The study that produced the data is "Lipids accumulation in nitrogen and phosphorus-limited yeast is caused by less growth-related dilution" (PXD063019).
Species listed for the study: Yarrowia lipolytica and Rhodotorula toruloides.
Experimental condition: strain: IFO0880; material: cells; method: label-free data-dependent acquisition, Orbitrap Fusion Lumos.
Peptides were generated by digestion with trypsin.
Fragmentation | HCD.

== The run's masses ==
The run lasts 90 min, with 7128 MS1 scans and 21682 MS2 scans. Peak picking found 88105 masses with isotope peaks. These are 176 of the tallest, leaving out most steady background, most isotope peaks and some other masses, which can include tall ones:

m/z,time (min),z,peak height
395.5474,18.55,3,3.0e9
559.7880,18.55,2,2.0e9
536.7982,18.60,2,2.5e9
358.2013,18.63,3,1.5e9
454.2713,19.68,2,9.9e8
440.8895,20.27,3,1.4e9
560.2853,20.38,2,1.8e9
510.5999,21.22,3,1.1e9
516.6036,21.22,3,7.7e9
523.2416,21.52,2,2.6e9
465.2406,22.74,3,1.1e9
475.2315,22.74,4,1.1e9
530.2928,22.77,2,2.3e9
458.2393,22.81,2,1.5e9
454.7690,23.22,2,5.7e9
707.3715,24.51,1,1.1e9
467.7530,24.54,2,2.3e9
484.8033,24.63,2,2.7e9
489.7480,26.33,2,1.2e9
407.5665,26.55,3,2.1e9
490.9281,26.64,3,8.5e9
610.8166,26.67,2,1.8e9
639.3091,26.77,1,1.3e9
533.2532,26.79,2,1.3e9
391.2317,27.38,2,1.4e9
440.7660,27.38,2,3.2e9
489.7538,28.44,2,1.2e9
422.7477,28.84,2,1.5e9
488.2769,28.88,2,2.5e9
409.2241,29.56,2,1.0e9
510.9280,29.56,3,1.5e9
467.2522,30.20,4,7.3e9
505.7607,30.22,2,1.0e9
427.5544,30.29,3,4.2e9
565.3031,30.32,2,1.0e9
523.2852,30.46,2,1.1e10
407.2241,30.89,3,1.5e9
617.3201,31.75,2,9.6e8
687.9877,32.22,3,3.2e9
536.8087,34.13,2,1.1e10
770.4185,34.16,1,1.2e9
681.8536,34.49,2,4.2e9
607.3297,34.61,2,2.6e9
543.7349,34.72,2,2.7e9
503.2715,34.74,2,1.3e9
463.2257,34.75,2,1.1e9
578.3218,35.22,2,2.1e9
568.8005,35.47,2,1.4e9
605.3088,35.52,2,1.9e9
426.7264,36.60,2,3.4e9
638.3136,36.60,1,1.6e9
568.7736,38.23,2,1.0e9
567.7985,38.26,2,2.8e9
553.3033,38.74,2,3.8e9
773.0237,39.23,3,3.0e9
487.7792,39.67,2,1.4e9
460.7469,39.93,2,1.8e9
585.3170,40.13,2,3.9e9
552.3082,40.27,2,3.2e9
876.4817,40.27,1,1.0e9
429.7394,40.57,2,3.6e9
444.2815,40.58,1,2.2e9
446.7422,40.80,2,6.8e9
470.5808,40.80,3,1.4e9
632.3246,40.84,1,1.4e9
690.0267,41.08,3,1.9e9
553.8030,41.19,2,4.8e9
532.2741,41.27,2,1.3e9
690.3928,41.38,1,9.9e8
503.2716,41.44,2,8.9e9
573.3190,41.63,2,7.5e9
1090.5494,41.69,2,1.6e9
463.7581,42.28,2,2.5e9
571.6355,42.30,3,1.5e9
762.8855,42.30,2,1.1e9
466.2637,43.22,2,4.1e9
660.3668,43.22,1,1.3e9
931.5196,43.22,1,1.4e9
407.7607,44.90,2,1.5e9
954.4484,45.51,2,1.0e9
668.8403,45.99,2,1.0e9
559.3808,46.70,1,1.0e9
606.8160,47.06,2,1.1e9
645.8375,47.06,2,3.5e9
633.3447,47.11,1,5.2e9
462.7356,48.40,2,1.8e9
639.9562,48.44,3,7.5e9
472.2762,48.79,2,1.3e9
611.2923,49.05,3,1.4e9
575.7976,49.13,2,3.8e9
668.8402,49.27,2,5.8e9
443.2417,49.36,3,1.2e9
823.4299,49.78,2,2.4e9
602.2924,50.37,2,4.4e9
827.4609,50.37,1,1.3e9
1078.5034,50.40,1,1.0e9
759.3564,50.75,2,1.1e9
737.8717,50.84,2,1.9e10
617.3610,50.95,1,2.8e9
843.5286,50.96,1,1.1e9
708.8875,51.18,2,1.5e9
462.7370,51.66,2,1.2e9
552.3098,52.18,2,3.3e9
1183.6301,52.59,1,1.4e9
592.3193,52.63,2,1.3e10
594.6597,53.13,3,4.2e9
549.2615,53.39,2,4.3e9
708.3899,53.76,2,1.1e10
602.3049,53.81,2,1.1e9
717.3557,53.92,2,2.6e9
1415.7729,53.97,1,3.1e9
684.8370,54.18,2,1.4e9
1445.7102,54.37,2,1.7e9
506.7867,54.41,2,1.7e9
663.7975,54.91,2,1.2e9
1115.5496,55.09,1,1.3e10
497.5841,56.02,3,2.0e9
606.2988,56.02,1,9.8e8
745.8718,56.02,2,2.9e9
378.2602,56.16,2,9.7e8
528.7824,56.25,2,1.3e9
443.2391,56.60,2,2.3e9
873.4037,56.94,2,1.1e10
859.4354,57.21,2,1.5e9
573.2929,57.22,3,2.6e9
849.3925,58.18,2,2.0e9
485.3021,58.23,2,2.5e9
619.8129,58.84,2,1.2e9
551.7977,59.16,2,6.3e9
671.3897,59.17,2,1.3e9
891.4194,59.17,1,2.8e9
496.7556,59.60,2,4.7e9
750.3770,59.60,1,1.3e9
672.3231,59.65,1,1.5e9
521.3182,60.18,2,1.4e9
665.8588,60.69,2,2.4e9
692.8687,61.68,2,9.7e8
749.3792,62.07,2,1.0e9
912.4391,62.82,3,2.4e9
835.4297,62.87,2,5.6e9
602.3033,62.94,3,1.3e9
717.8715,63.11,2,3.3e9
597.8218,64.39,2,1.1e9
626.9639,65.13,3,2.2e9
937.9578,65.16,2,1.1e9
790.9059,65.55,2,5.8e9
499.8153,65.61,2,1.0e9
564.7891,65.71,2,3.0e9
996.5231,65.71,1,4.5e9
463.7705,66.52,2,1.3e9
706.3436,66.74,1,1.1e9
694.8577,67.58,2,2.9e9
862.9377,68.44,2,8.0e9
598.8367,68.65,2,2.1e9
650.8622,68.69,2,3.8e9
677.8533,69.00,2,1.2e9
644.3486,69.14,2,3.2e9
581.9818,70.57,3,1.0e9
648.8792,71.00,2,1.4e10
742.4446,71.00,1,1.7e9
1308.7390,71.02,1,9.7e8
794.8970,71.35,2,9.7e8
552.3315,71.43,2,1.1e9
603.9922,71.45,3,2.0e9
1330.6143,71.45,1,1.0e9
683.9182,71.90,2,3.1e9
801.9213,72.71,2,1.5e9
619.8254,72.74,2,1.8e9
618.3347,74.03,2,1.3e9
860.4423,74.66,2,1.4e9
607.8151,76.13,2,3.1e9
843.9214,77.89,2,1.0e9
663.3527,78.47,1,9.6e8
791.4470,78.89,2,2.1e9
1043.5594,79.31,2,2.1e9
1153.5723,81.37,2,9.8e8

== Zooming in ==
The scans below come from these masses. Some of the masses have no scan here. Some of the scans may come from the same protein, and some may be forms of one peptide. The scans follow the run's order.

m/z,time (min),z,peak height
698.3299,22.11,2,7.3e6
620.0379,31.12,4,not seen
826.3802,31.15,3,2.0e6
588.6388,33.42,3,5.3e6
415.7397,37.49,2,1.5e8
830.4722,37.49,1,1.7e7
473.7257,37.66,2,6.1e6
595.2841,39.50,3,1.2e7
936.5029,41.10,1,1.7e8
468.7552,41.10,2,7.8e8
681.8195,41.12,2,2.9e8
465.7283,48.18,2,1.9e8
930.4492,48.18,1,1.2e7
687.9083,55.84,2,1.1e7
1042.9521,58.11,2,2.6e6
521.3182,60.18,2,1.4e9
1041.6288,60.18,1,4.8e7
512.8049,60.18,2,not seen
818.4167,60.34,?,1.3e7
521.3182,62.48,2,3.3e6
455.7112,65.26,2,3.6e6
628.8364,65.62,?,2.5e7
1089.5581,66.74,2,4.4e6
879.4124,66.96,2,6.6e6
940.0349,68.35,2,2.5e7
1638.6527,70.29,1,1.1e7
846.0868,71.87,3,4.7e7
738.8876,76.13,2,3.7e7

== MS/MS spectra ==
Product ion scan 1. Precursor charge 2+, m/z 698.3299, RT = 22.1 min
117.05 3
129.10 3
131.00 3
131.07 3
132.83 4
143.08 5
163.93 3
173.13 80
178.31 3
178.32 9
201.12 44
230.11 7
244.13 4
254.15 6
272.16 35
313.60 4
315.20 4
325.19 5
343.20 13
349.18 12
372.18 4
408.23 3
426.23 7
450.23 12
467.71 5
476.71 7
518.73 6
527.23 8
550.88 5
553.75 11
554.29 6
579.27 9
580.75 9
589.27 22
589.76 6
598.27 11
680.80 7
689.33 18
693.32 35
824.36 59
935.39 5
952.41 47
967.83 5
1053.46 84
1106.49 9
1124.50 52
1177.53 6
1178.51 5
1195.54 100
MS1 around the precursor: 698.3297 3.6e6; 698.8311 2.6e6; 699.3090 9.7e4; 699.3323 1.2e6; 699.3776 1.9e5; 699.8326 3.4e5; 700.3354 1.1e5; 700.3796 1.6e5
Annotation: 1195.54: y11, 1053.46: y9, 173.13: a2, 824.36: y7, 1124.50: y10, 952.41: y8, 201.12: b2, 693.32: y6, 272.16: b3, 589.27: y11-H2O(2+), 689.33: precursor-H2O(2+), 343.20: b4, 450.23: y4, 349.18: y3, 553.75: y10-H2O(2+), 598.27: y11(2+), 579.27: y5, 1106.49: y10-H2O, 527.23: y9(2+), 426.23: b5-H2O, 230.11: int. TQ, 476.71: y8(2+), 554.29: b6-H2O, 518.73: y9-NH3(2+), 589.76: y11-NH3(2+), 1177.53: y11-H2O, 254.15: b3-H2O, 1178.51: y11-NH3, 935.39: y8-NH3, 325.19: b4-H2O, 467.71: y8-H2O(2+), 143.08: int. AA, 372.18: int. AATQ, 244.13: int. AAT, 315.20: a4
Candidates:
1. TVAATQMNETSSR | 0.99

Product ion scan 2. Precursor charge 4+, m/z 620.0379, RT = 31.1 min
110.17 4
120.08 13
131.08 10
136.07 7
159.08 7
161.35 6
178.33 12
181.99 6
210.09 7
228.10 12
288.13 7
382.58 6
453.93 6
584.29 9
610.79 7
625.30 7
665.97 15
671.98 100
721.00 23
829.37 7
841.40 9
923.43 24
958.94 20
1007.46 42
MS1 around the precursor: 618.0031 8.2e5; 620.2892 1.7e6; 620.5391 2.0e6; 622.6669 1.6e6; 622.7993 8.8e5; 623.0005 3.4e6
Annotation: 671.98: y19(3+), 1007.46: y19(2+), 923.43: y17(2+), 721.00: y20(3+), 958.94: y18(2+), 120.08: imm. F, 228.10: b3-H2O, 131.08: y2(2+), 841.40: y8, 159.08: b2, 829.37: y15(2+), 136.07: imm. Y, 625.30: y11(2+)
Candidates:
1. ASSAFPATSYSSAHRDPDSPSPNK | 0.90

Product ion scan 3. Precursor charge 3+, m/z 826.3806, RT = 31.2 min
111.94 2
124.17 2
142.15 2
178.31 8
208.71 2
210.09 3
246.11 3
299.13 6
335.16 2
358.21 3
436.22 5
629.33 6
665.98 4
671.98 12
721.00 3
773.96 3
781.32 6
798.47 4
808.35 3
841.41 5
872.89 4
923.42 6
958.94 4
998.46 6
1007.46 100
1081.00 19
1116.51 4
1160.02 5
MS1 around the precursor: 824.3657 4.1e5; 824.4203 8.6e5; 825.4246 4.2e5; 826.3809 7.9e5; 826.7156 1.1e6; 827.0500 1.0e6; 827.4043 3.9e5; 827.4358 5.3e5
The same neutral mass as scan 2, at another charge and at about the same time. Shared peaks include that scan's y8, y17(2+), y18(2+) and y19(2+).
Annotation: 1007.46: y19(2+), 1081.00: y20(2+), 998.46: y19-H2O(2+), 299.13: b4-H2O, 923.42: y17(2+), 629.33: y6, 1160.02: y22(2+), 841.41: y8, 1116.51: y21(2+), 872.89: y16(2+), 958.94: y18(2+), 358.21: y3, 246.11: b3
Candidates:
1. ASSAFPATSYSSAHRDPDSPSPNK | 0.90

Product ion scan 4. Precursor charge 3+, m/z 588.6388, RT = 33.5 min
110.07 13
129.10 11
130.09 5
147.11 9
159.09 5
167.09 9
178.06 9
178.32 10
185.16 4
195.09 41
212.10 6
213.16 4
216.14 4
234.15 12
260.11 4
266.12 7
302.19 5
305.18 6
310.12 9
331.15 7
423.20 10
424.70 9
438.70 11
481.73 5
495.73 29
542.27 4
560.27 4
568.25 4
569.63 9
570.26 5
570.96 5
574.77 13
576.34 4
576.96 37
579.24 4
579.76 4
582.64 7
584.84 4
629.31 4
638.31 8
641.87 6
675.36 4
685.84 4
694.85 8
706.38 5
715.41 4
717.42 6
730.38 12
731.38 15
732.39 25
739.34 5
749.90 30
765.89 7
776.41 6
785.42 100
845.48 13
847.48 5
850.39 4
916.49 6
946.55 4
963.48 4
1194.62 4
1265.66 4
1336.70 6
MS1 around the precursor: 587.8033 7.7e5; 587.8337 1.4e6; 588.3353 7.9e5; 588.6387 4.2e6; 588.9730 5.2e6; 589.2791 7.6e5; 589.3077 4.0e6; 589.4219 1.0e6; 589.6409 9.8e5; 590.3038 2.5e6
Annotation: 785.42: y15(2+), 195.09: b2, 749.90: y14(2+), 110.07: imm. H, 234.15: y2, 730.38: b14(2+), 129.10: y1-H2O, 167.09: a2, 147.11: y1, 569.63: y16(3+), 694.85: b13(2+), 638.31: b12(2+), 765.89: b15(2+), 266.12: b3, 582.64: precursor-H2O(3+), 641.87: y12(2+), 212.10: int. NP, 776.41: y15-H2O(2+), 305.18: y3, 706.38: y13(2+), 130.09: y1-NH3, 584.84: y11(2+), 629.31: b12-H2O(2+), 216.14: y2-H2O, 685.84: b13-H2O(2+), 576.34: y6
Candidates:
1. GHASENPRLPESLAASK | 0.99

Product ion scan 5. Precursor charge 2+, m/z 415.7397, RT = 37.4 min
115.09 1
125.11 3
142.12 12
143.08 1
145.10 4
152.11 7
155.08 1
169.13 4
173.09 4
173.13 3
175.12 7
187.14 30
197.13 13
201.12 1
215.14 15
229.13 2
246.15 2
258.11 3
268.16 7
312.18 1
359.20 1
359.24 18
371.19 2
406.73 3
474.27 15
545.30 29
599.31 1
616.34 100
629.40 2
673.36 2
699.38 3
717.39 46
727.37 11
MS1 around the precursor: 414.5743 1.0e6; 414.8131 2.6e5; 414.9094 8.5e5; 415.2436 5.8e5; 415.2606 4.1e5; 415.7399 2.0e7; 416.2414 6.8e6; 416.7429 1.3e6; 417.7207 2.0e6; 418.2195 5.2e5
Annotation: 616.34: y6, 717.39: y7, 187.14: a2, 545.30: y5, 359.24: y3, 215.14: b2, 474.27: y4, 197.13: b2-H2O, 175.12: y1, 268.16: b3-H2O, 145.10: int. TA-CO, 173.09: int. TA, 699.38: y7-H2O, 258.11: int. AAD, 406.73: precursor-H2O(2+), 246.15: y2, 229.13: y2-NH3, 371.19: int. AADL, 155.08: int. TA-H2O, 115.09: int. AA-CO, 359.20: y7(2+), 599.31: y6-NH3, 143.08: int. AA
Candidates:
1. LTAADLAR | 0.99

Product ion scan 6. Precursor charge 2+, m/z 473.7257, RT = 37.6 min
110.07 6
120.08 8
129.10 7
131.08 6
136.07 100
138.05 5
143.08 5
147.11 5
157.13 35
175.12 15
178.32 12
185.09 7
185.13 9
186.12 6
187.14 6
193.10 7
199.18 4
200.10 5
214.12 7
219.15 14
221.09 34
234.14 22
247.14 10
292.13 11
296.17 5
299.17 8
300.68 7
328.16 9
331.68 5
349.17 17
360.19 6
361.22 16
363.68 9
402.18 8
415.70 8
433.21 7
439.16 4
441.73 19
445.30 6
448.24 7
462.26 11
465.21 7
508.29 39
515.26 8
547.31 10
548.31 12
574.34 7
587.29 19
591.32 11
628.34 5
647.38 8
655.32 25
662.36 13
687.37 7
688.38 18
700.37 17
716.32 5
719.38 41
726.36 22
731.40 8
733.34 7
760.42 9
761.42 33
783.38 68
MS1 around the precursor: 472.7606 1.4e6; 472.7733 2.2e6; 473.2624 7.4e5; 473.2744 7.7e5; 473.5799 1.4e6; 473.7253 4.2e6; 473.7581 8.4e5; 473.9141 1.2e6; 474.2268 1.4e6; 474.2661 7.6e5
Annotation: 136.07: imm. Y, 783.38: y7, 719.38: y7-CH4SO, 508.29: y4, 221.09: b2, 655.32: y5, 726.36: y6, 441.73: precursor-CH4SO(2+), 361.22: y3, 175.12: y1, 662.36: y6-CH4SO, 292.13: b3, 591.32: y5-CH4SO, 363.68: y6(2+), 328.16: y5(2+), 120.08: imm. F, 193.10: a2, 465.21: precursor-NH3(2+), 296.17: y5-CH4SO(2+), 331.68: y6-CH4SO(2+), 439.16: b4
Candidates:
1. YGAM(ox)FSVR | 0.99

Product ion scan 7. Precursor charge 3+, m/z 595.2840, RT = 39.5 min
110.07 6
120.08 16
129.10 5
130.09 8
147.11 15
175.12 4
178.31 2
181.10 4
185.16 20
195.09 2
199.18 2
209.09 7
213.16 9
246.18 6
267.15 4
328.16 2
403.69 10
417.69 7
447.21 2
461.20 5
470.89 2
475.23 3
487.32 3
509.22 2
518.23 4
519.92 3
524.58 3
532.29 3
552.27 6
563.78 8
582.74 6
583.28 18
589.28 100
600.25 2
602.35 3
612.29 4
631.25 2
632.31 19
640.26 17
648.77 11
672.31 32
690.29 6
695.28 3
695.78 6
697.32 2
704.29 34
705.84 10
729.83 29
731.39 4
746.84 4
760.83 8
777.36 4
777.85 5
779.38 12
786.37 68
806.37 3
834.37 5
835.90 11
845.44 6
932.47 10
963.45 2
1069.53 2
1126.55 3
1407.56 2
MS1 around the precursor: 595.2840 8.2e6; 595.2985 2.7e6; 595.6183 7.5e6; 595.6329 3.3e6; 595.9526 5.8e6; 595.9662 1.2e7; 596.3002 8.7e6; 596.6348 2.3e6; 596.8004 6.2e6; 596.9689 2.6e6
Annotation: 589.28: precursor-H2O(3+), 704.29: b12-H2O(2+), 185.16: int. LV-CO, 632.31: y11(2+), 640.26: b11-H2O(2+), 120.08: imm. F, 147.11: y1, 779.38: y13(2+), 705.84: y12(2+), 932.47: y8, 213.16: int. LV, 130.09: y1-NH3, 563.78: y10(2+), 760.83: b13-H2O(2+), 417.69: b7-H2O(2+), 209.09: b2-H2O, 845.44: y7, 110.07: imm. H, 582.74: b10-H2O(2+), 552.27: y14(3+), 246.18: y2, 129.10: y1-H2O, 834.37: b7-H2O, 461.20: b8-H2O(2+), 518.23: b9-H2O(2+), 731.39: y6, 602.35: y5, 1126.55: y10, 519.92: y13(3+), 487.32: y4, 195.09: int. HG, 1069.53: y9, 1407.56: b12-H2O, 470.89: y12(3+)
Candidates:
1. EPFFHGHSNEDQLVK | 0.99

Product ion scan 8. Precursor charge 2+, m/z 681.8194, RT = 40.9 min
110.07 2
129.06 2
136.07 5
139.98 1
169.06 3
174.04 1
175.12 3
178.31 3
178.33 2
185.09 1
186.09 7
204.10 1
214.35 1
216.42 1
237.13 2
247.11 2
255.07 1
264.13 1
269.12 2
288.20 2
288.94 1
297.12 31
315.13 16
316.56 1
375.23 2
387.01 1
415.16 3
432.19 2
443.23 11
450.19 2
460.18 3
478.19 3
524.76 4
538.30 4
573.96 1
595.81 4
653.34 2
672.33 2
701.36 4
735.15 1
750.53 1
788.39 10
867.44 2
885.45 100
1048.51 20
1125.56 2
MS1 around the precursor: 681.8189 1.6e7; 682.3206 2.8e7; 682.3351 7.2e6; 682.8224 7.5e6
Annotation: 885.45: y7, 297.12: b3-H2O, 1048.51: y8, 315.13: b3, 443.23: y7(2+), 788.39: y6, 186.09: int. GQ, 136.07: imm. Y, 538.30: y4, 701.36: y5, 524.76: y8(2+), 175.12: y1, 478.19: b4, 460.18: b4-H2O, 169.06: b2-H2O, 375.23: y3, 867.44: y7-H2O, 185.09: int. PS
Candidates:
1. EGQYPSYYTVR | 0.99

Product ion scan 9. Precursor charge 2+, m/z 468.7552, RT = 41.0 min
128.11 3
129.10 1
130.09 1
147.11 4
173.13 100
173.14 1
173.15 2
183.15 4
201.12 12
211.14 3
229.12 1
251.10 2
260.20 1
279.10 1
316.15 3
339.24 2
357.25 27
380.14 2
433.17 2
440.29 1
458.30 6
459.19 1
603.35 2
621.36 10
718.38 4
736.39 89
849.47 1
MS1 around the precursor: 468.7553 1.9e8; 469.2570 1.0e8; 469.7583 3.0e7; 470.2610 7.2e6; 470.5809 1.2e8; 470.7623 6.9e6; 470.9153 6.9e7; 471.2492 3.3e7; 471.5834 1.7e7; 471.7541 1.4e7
Annotation: 173.13: a2, 736.39: y6, 357.25: y3, 201.12: b2, 621.36: y5, 458.30: y4, 718.38: y6-H2O, 147.11: y1, 183.15: int. PI-CO, 316.15: b3, 211.14: int. PI, 603.35: y5-H2O, 380.14: int. DYT, 251.10: int. DY-CO, 339.24: y3-H2O, 279.10: int. DY, 440.29: y4-H2O, 260.20: y2, 129.10: y1-H2O, 849.47: y7, 229.12: int. ID, 130.09: y1-NH3
Candidates:
1. SIDYTPIK | 0.99

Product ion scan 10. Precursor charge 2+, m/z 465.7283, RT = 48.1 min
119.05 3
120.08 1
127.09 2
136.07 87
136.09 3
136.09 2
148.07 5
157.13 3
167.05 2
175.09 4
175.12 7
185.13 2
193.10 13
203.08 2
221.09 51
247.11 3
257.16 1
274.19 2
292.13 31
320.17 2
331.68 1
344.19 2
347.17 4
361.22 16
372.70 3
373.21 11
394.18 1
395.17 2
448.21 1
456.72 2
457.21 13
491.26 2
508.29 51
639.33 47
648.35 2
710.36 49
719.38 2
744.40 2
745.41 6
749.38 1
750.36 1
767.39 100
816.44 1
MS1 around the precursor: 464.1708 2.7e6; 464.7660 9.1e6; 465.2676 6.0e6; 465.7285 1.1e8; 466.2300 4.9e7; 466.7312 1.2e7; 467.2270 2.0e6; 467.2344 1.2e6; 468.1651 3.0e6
Compared with scan 6, this peptide measures about 15.99 Da lighter. Shared peaks include that scan's b2, b3, y1, y3 and y4. Shifted by that mass, divided by the ion's charge: that scan's y5 to 639.33, y5(2+) to 320.17, y6 to 710.36, y7 to 767.39.
Annotation: 767.39: y7, 136.07: imm. Y, 508.29: y4, 221.09: b2, 710.36: y6, 639.33: y5, 292.13: b3, 361.22: y3, 457.21: precursor-NH3(2+), 193.10: a2, 175.12: y1, 347.17: y6-NH3(2+), 274.19: y2, 456.72: precursor-H2O(2+), 491.26: y4-NH3, 320.17: y5(2+), 344.19: y3-NH3, 203.08: b2-H2O, 750.36: y7-NH3, 120.08: imm. F, 257.16: y2-NH3, 749.38: y7-H2O
Candidates:
1. YGAMFSVR | 0.99

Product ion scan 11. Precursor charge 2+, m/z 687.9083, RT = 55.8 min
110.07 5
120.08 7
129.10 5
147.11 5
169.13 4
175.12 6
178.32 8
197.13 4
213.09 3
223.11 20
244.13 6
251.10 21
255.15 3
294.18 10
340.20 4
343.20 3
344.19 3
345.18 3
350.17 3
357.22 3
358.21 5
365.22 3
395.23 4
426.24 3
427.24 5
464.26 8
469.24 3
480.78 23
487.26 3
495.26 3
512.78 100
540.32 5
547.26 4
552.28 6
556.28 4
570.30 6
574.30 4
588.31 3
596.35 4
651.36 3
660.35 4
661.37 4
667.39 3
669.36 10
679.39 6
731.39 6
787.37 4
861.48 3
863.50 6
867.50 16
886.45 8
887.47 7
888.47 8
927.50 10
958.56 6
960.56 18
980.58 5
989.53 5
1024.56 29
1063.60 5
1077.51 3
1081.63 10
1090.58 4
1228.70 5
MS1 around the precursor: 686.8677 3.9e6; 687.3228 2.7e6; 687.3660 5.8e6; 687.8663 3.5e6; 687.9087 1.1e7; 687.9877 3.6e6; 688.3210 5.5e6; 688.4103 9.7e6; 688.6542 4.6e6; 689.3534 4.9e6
Annotation: 867.50: b8, 294.18: y2, 1081.63: b10, 120.08: imm. F, 679.39: precursor-NH3(2+), 1228.70: b11, 980.58: b9, 147.11: y1, 129.10: y1-H2O, 395.23: y3
Candidates:
1. RVVVIANDITFK | 0.60

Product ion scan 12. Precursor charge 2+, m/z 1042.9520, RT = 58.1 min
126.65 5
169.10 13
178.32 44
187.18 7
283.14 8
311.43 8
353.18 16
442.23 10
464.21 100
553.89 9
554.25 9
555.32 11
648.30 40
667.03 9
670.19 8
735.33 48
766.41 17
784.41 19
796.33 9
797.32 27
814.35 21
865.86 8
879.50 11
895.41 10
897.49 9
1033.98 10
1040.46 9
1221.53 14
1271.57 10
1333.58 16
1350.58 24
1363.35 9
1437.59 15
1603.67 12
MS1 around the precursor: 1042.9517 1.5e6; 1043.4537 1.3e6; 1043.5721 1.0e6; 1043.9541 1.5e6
Annotation: 464.21: y5, 735.33: y8, 648.30: y7, 797.32: b7-NH3, 1350.58: b11, 814.35: b7, 353.18: int. PSPA, 1437.59: b12, 1221.53: b10, 169.10: int. PA, 1603.67: b14-H2O, 1271.57: y12, 1040.46: b9-H2O, 796.33: b7-H2O, 283.14: int. PAGG
Candidates:
1. QHFASQDPFYESPSPAGGY | 0.90

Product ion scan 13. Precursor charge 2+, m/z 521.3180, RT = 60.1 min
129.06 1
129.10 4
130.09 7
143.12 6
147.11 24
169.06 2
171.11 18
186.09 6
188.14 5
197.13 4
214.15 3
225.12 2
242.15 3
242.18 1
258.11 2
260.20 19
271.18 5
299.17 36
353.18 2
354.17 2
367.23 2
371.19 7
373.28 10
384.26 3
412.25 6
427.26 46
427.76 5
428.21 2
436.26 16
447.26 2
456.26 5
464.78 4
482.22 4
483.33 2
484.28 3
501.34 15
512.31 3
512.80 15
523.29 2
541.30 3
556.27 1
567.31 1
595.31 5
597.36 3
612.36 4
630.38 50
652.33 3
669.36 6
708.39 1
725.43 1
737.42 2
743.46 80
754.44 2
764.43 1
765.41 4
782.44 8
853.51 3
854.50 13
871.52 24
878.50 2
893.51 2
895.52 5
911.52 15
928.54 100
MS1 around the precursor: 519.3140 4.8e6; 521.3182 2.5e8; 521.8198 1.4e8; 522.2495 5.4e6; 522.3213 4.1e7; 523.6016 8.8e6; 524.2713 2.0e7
Annotation: 928.54: y8, 743.46: y6, 630.38: y5, 427.26: y7-H2O(2+), 299.17: b3, 147.11: y1, 871.52: y7, 260.20: y2, 171.11: b2, 436.26: y7(2+), 501.34: y4, 911.52: y8-NH3, 512.80: precursor-NH3(2+), 854.50: y7-NH3, 373.28: y3, 782.44: b7, 371.19: int. QLE, 130.09: y1-NH3, 669.36: b6, 143.12: a2, 186.09: int. GQ, 412.25: b4, 271.18: a3, 427.76: y7-NH3(2+), 456.26: y8-NH3(2+), 895.52: b8, 129.10: y1-H2O, 612.36: y5-H2O, 464.78: y8(2+), 765.41: b7-NH3, 512.31: precursor-H2O(2+), 384.26: a4, 484.28: int. LEQI, 853.51: y7-H2O, 541.30: b5, 652.33: b6-NH3, 242.15: int. QL, 214.15: int. QL-CO, 353.18: int. QLE-H2O, 258.11: int. EQ, 523.29: b5-H2O, 483.33: y4-H2O, 878.50: b8-NH3, 428.21: int. GQLE, 754.44: a7, 764.43: b7-H2O, 242.18: y2-H2O
Candidates:
1. LGQLEQILK | 0.99

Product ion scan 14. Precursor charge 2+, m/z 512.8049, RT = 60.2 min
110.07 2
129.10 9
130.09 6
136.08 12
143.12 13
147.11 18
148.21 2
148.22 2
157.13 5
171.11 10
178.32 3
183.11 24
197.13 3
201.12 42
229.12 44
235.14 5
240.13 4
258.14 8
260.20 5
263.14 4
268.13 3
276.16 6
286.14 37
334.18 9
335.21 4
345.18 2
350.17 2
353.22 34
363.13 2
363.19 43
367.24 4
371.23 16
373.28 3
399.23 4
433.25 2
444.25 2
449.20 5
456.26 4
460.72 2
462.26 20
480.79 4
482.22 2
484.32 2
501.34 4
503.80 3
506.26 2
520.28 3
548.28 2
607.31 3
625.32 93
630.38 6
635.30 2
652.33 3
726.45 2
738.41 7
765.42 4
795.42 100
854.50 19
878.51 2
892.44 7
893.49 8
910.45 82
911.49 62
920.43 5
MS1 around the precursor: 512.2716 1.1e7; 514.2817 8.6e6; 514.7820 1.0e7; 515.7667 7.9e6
Annotation: nothing assigned
Candidates: no reliable match

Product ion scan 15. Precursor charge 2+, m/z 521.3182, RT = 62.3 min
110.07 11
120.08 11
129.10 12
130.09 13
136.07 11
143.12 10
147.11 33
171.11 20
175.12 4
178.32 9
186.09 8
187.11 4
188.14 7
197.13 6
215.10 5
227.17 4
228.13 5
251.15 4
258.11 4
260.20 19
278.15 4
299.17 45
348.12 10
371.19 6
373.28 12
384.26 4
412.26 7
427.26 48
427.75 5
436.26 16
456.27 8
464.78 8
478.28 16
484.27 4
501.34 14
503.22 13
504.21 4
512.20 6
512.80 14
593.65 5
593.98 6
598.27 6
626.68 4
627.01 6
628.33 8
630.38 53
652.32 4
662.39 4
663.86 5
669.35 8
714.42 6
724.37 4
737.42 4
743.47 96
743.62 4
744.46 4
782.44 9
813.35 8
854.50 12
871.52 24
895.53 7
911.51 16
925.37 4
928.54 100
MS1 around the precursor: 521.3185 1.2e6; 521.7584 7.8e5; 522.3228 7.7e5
The same precursor as scan 13, but 2 min later. Recurring here: scan 13's y3, y4, y5, y6, y7, y7(2+), y8 and y8(2+).
Annotation: 928.54: y8, 743.47: y6, 630.38: y5, 427.26: y7-H2O(2+), 299.17: b3, 147.11: y1, 871.52: y7, 171.11: b2, 260.20: y2, 911.51: y8-NH3, 436.26: y7(2+), 512.80: precursor-NH3(2+), 501.34: y4, 130.09: y1-NH3, 854.50: y7-NH3, 373.28: y3, 129.10: y1-H2O, 143.12: a2, 782.44: b7, 186.09: int. GQ, 464.78: y8(2+), 669.35: b6, 456.27: y8-NH3(2+), 895.53: b8, 412.26: b4, 427.75: y7-NH3(2+), 652.32: b6-NH3, 227.17: int. IL, 484.27: int. LEQI, 258.11: int. EQ
Candidates:
1. LGQLEQILK | 0.99

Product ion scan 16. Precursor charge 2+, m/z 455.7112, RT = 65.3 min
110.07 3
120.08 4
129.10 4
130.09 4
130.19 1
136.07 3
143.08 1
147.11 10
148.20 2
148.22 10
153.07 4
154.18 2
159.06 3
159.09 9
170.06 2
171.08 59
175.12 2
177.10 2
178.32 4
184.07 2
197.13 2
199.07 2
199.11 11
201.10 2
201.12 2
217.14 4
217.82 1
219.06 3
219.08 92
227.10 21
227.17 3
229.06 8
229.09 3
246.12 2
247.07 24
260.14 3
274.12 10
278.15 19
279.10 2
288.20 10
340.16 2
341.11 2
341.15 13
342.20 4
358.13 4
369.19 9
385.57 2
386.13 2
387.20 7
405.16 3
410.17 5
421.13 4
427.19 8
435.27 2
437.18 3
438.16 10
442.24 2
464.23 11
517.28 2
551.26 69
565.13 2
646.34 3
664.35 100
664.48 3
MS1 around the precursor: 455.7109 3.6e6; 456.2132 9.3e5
Annotation: 664.35: y5, 219.08: a2, 551.26: y4, 247.07: b2, 278.15: y2, 464.23: y3, 147.11: y1, 274.12: int. SW, 369.19: int. ISW-H2O, 159.09: imm. W, 229.06: b2-H2O, 387.20: int. ISW, 129.10: y1-H2O, 130.09: y1-NH3, 646.34: y5-H2O, 405.16: int. SWM, 260.14: y2-H2O, 246.12: int. SW-CO, 201.12: int. IS
Candidates:
1. DMISWMK | 0.90

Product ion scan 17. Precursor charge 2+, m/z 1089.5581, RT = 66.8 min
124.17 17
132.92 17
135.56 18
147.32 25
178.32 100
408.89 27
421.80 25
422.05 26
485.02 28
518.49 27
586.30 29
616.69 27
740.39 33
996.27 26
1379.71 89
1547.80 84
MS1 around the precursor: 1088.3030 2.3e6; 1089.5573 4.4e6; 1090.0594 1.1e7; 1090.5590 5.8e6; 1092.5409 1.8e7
Annotation: 1379.71: y14, 1547.80: y16, 740.39: y7
Candidates:
1. MLDLASPAPSPSLSAPTPNSPK | 0.60

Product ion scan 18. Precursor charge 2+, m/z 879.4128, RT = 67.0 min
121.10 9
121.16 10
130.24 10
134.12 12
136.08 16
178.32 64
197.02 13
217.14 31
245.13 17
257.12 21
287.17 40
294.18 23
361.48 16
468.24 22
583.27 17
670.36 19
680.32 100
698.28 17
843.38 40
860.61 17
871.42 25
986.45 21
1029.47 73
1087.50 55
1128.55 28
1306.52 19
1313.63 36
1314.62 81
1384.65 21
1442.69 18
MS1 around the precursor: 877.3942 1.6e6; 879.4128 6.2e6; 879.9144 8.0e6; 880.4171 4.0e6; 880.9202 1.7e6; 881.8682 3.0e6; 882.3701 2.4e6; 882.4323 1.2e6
Annotation: 680.32: y6, 1029.47: y8, 843.38: y7, 1313.63: y11, 217.14: a2, 294.18: y2, 468.24: y4, 1384.65: y12, 245.13: b2, 583.27: y5, 136.08: imm. Y
Candidates:
1. IMEAGQVWYPN(deam)SSFK | 0.99

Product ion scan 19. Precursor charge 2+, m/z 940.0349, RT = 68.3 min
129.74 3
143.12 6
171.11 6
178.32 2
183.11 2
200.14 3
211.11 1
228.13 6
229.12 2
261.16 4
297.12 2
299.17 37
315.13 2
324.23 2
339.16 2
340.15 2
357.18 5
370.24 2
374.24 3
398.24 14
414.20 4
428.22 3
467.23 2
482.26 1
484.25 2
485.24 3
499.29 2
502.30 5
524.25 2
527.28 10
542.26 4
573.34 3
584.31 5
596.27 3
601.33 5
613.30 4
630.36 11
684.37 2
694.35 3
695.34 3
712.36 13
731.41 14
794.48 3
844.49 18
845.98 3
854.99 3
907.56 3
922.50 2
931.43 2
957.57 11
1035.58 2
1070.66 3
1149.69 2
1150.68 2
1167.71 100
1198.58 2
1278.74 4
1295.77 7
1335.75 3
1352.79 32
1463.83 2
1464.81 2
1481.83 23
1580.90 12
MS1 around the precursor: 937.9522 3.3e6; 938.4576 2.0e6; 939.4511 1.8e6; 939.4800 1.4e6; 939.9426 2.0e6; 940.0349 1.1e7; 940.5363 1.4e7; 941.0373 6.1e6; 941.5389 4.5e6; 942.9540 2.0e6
Annotation: 1167.71: y12, 299.17: b3, 1352.79: y14, 1481.83: y15, 844.49: y9, 398.24: b4, 731.41: y8, 712.36: b7, 1580.90: y16, 957.57: y10, 630.36: y7, 527.28: b5, 1295.77: y13, 171.11: b2, 143.12: a2, 228.13: int. VQ, 502.30: y5, 357.18: int. QVE, 414.20: int. QVEG, 1278.74: y13-NH3, 261.16: y2, 1335.75: y14-NH3, 845.98: y17-H2O(2+), 200.14: int. VQ-CO, 374.24: y3, 695.34: b7-NH3, 573.34: y6, 1070.66: y11, 854.99: y17(2+), 694.35: b7-H2O, 1464.81: y15-NH3, 922.50: b9, 1035.58: b10, 370.24: a4, 1149.69: y12-H2O, 229.12: int. VE, 499.29: a5, 1150.68: y12-NH3, 315.13: int. EGQ, 684.37: a7, 1463.83: y15-H2O, 297.12: int. EGQ-H2O, 324.23: int. PII, 339.16: int. QVE-H2O, 211.11: int. VE-H2O
Candidates:
1. AVQVEGQPIILTGAGALNK | 0.99

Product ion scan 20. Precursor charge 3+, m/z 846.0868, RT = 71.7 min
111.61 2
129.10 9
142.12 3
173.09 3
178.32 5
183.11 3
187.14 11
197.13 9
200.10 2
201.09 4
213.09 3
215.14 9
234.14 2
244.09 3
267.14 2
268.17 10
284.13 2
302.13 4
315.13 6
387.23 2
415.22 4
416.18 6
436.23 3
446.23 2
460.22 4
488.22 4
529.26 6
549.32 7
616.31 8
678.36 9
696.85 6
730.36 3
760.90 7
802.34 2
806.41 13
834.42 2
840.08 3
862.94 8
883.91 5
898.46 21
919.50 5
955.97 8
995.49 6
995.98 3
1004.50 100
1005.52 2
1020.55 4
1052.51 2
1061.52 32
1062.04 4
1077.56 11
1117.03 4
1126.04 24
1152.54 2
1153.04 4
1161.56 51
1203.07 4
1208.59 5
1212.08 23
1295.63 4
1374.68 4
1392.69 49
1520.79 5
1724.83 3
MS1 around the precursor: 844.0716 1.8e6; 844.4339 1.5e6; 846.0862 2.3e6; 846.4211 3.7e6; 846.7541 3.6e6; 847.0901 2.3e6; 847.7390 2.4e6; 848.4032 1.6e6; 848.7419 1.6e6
Annotation: 1004.50: y18(2+), 1161.56: y21(2+), 1392.69: y12, 1061.52: y19(2+), 1126.04: y20(2+), 1212.08: y22(2+), 898.46: y16(2+), 806.41: y6, 187.14: a2, 1077.56: y9, 268.17: b3-H2O, 678.36: y5, 197.13: b2-H2O, 215.14: b2, 862.94: y15(2+), 616.31: int. PDAGFK, 955.97: y17(2+), 549.32: y4, 760.90: y13(2+), 995.49: y18-H2O(2+), 315.13: int. AEN, 696.85: y12(2+), 529.26: b5, 416.18: int. TAEN, 919.50: y7, 1520.79: y13, 302.13: int. TAE, 1117.03: y20-H2O(2+), 1295.63: y11, 415.22: b4, 1203.07: y22-H2O(2+), 201.09: int. AE, 1374.68: y12-H2O, 488.22: int. PDAGF, 1153.04: y21-NH3(2+), 1020.55: y8, 995.98: y18-NH3(2+), 173.09: int. TA, 244.09: int. EN, 436.23: y3, 213.09: int. PD, 840.08: precursor-H2O(3+), 1052.51: y19-H2O(2+), 284.13: int. PDA
Candidates:
1. ITAENPDAGFKPSMGTLQELNFR | 0.99

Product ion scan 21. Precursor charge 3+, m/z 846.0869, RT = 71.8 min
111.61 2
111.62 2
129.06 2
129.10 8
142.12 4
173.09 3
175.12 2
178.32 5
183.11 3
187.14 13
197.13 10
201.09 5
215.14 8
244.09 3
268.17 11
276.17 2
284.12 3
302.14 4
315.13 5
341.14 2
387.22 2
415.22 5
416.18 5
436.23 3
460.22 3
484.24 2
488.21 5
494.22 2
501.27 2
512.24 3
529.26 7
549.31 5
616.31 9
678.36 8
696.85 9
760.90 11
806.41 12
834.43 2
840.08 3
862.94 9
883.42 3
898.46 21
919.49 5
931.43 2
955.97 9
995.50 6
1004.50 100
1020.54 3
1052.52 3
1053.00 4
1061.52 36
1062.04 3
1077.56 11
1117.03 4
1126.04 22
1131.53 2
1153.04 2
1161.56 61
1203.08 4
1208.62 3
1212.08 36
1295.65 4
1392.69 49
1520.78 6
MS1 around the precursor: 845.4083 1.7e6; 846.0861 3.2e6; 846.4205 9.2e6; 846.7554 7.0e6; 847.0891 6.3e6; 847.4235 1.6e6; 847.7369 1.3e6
The same precursor as scan 20 and at about the same time. Shared peaks include scan 20's y15(2+), y16(2+), y17(2+), y18(2+), y19(2+), y20(2+), y21(2+) and y22(2+).
Annotation: 1004.50: y18(2+), 1161.56: y21(2+), 1392.69: y12, 1212.08: y22(2+), 1061.52: y19(2+), 1126.04: y20(2+), 898.46: y16(2+), 187.14: a2, 806.41: y6, 760.90: y13(2+), 268.17: b3-H2O, 1077.56: y9, 197.13: b2-H2O, 955.97: y17(2+), 696.85: y12(2+), 616.31: int. PDAGFK, 862.94: y15(2+), 678.36: y5, 215.14: b2, 529.26: b5, 995.50: y18-H2O(2+), 1520.78: y13, 315.13: int. AEN, 416.18: int. TAEN, 549.31: y4, 919.49: y7, 488.21: int. PDAGF, 415.22: b4, 201.09: int. AE, 1053.00: y19-NH3(2+), 302.14: int. TAE, 1203.08: y22-H2O(2+), 1117.03: y20-H2O(2+), 1295.65: y11, 436.23: y3, 173.09: int. TA, 1020.54: y8, 1208.62: y10, 512.24: b5-NH3, 840.08: precursor-H2O(3+), 244.09: int. EN, 1052.52: y19-H2O(2+), 284.12: int. PDA, 341.14: int. ENP, 1153.04: y21-NH3(2+), 175.12: y1, 834.43: y14(2+), 501.27: a5, 387.22: a4, 276.17: int. FK
Candidates:
1. ITAENPDAGFKPSMGTLQELNFR | 0.99

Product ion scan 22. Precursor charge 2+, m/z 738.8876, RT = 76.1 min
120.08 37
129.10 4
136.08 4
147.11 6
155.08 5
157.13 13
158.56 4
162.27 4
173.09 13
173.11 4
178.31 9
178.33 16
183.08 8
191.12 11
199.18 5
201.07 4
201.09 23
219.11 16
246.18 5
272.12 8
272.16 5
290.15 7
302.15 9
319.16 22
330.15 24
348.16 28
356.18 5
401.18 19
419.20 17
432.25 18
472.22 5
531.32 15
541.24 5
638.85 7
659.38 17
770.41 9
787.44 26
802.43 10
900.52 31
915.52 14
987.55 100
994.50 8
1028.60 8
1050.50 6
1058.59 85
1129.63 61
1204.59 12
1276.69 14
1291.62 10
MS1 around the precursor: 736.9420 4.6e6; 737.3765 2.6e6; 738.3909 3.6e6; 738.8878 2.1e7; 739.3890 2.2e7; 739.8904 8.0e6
Annotation: 987.55: y9, 1058.59: y10, 1129.63: y11, 120.08: imm. F, 900.52: y8, 348.16: b3, 787.44: y7, 330.15: b3-H2O, 201.09: b2, 319.16: y3, 401.18: b4-H2O, 432.25: y4, 419.20: b4, 659.38: y6, 219.11: int. AF, 531.32: y5, 1276.69: y12, 173.09: a2, 191.12: int. AF-CO, 770.41: y7-NH3, 183.08: b2-H2O, 638.85: y12(2+), 290.15: int. AFA, 147.11: y1, 472.22: b5-H2O, 129.10: y1-H2O
Candidates:
1. EAFAASLQQVLGDK | 0.99

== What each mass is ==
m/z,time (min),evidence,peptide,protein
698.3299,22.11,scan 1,TVAATQMNETSSR,BY PROTMAP: gi|647402938|emb|CDR49126.1| RHTO0S23e01178g1_1 [Rhodosporidium toruloides] (A0A0K3C6B6)
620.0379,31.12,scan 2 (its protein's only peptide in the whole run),ASSAFPATSYSSAHRDPDSPSPNK,FGENESH: predicted gene_1.752 protein (A0A0K3CCJ9) (rests on one peptide)
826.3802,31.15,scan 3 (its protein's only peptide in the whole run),ASSAFPATSYSSAHRDPDSPSPNK,FGENESH: predicted gene_1.752 protein (A0A0K3CCJ9) (rests on one peptide)
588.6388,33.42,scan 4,GHASENPRLPESLAASK,Acetyl-CoA carboxylase (A0A0K3C6V6)
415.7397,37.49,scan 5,LTAADLAR,Acetyl-CoA carboxylase (A0A0K3C6V6)
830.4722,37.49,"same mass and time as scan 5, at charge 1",LTAADLAR,Acetyl-CoA carboxylase (A0A0K3C6V6)
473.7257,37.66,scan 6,YGAM(ox)FSVR,Acetyl-CoA carboxylase (A0A0K3C6V6)
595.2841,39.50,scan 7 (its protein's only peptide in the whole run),EPFFHGHSNEDQLVK,Casein kinase II subunit alpha (A0A2S9ZZV8) (rests on one peptide)
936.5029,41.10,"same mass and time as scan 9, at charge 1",SIDYTPIK,Acetyl-CoA carboxylase (A0A0K3C6V6)
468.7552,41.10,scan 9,SIDYTPIK,Acetyl-CoA carboxylase (A0A0K3C6V6)
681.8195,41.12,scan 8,EGQYPSYYTVR,Acetyl-CoA carboxylase (A0A0K3C6V6)
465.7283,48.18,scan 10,YGAMFSVR,Acetyl-CoA carboxylase (A0A0K3C6V6)
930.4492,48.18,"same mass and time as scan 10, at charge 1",YGAMFSVR,Acetyl-CoA carboxylase (A0A0K3C6V6)
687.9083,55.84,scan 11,RVVVIANDITFK (uncertain),"Acetyl-CoA carboxylase (A0A0K3C6V6), if the peptide is right"
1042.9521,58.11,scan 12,QHFASQDPFYESPSPAGGY,BY PROTMAP: gi|647402938|emb|CDR49126.1| RHTO0S23e01178g1_1 [Rhodosporidium toruloides] (A0A0K3C6B6)
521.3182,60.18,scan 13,LGQLEQILK,Acetyl-CoA carboxylase (A0A0K3C6V6)
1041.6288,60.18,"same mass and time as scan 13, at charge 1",LGQLEQILK,Acetyl-CoA carboxylase (A0A0K3C6V6)
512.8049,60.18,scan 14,unknown,-
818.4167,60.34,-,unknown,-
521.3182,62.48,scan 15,LGQLEQILK,Acetyl-CoA carboxylase (A0A0K3C6V6)
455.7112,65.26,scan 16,DMISWMK,BY PROTMAP: gi|647402938|emb|CDR49126.1| RHTO0S23e01178g1_1 [Rhodosporidium toruloides] (A0A0K3C6B6)
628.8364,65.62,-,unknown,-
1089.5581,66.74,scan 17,MLDLASPAPSPSLSAPTPNSPK (uncertain),"BY PROTMAP: gi|647402938|emb|CDR49126.1| RHTO0S23e01178g1_1 [Rhodosporidium toruloides] (A0A0K3C6B6), if the peptide is right"
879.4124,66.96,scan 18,IMEAGQVWYPN(deam)SSFK,Acetyl-CoA carboxylase (A0A0K3C6V6)
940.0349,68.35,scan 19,AVQVEGQPIILTGAGALNK,Acetyl-CoA carboxylase (A0A0K3C6V6)
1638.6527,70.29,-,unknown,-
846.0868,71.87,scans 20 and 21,ITAENPDAGFKPSMGTLQELNFR,Acetyl-CoA carboxylase (A0A0K3C6V6)
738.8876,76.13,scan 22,EAFAASLQQVLGDK,Acetyl-CoA carboxylase (A0A0K3C6V6)

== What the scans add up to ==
- Scans 1, 12 and 16: 3 peptides of BY PROTMAP: gi|647402938|emb|CDR49126.1| RHTO0S23e01178g1_1 [Rhodosporidium toruloides] (FGENESH: predicted gene_1.48, A0A0K3C6B6). These scans cover residues 216-228, 983-1001 and 1614-1620 of its 1628 residues. Scan 17 may belong here too.
- Scans 4, 5, 6, 8, 9, 10, 13, 15, 18, 19, 20, 21 and 22: 10 peptides of Acetyl-CoA carboxylase (FGENESH: predicted gene_1.238, A0A0K3C6V6). These scans cover residues 152-168, 459-481, 1037-1045, 1175-1182, 1269-1279, 1746-1764, 1831-1838, 1919-1933 and 2209-2230 of its 2233 residues. Scan 11 may belong here too.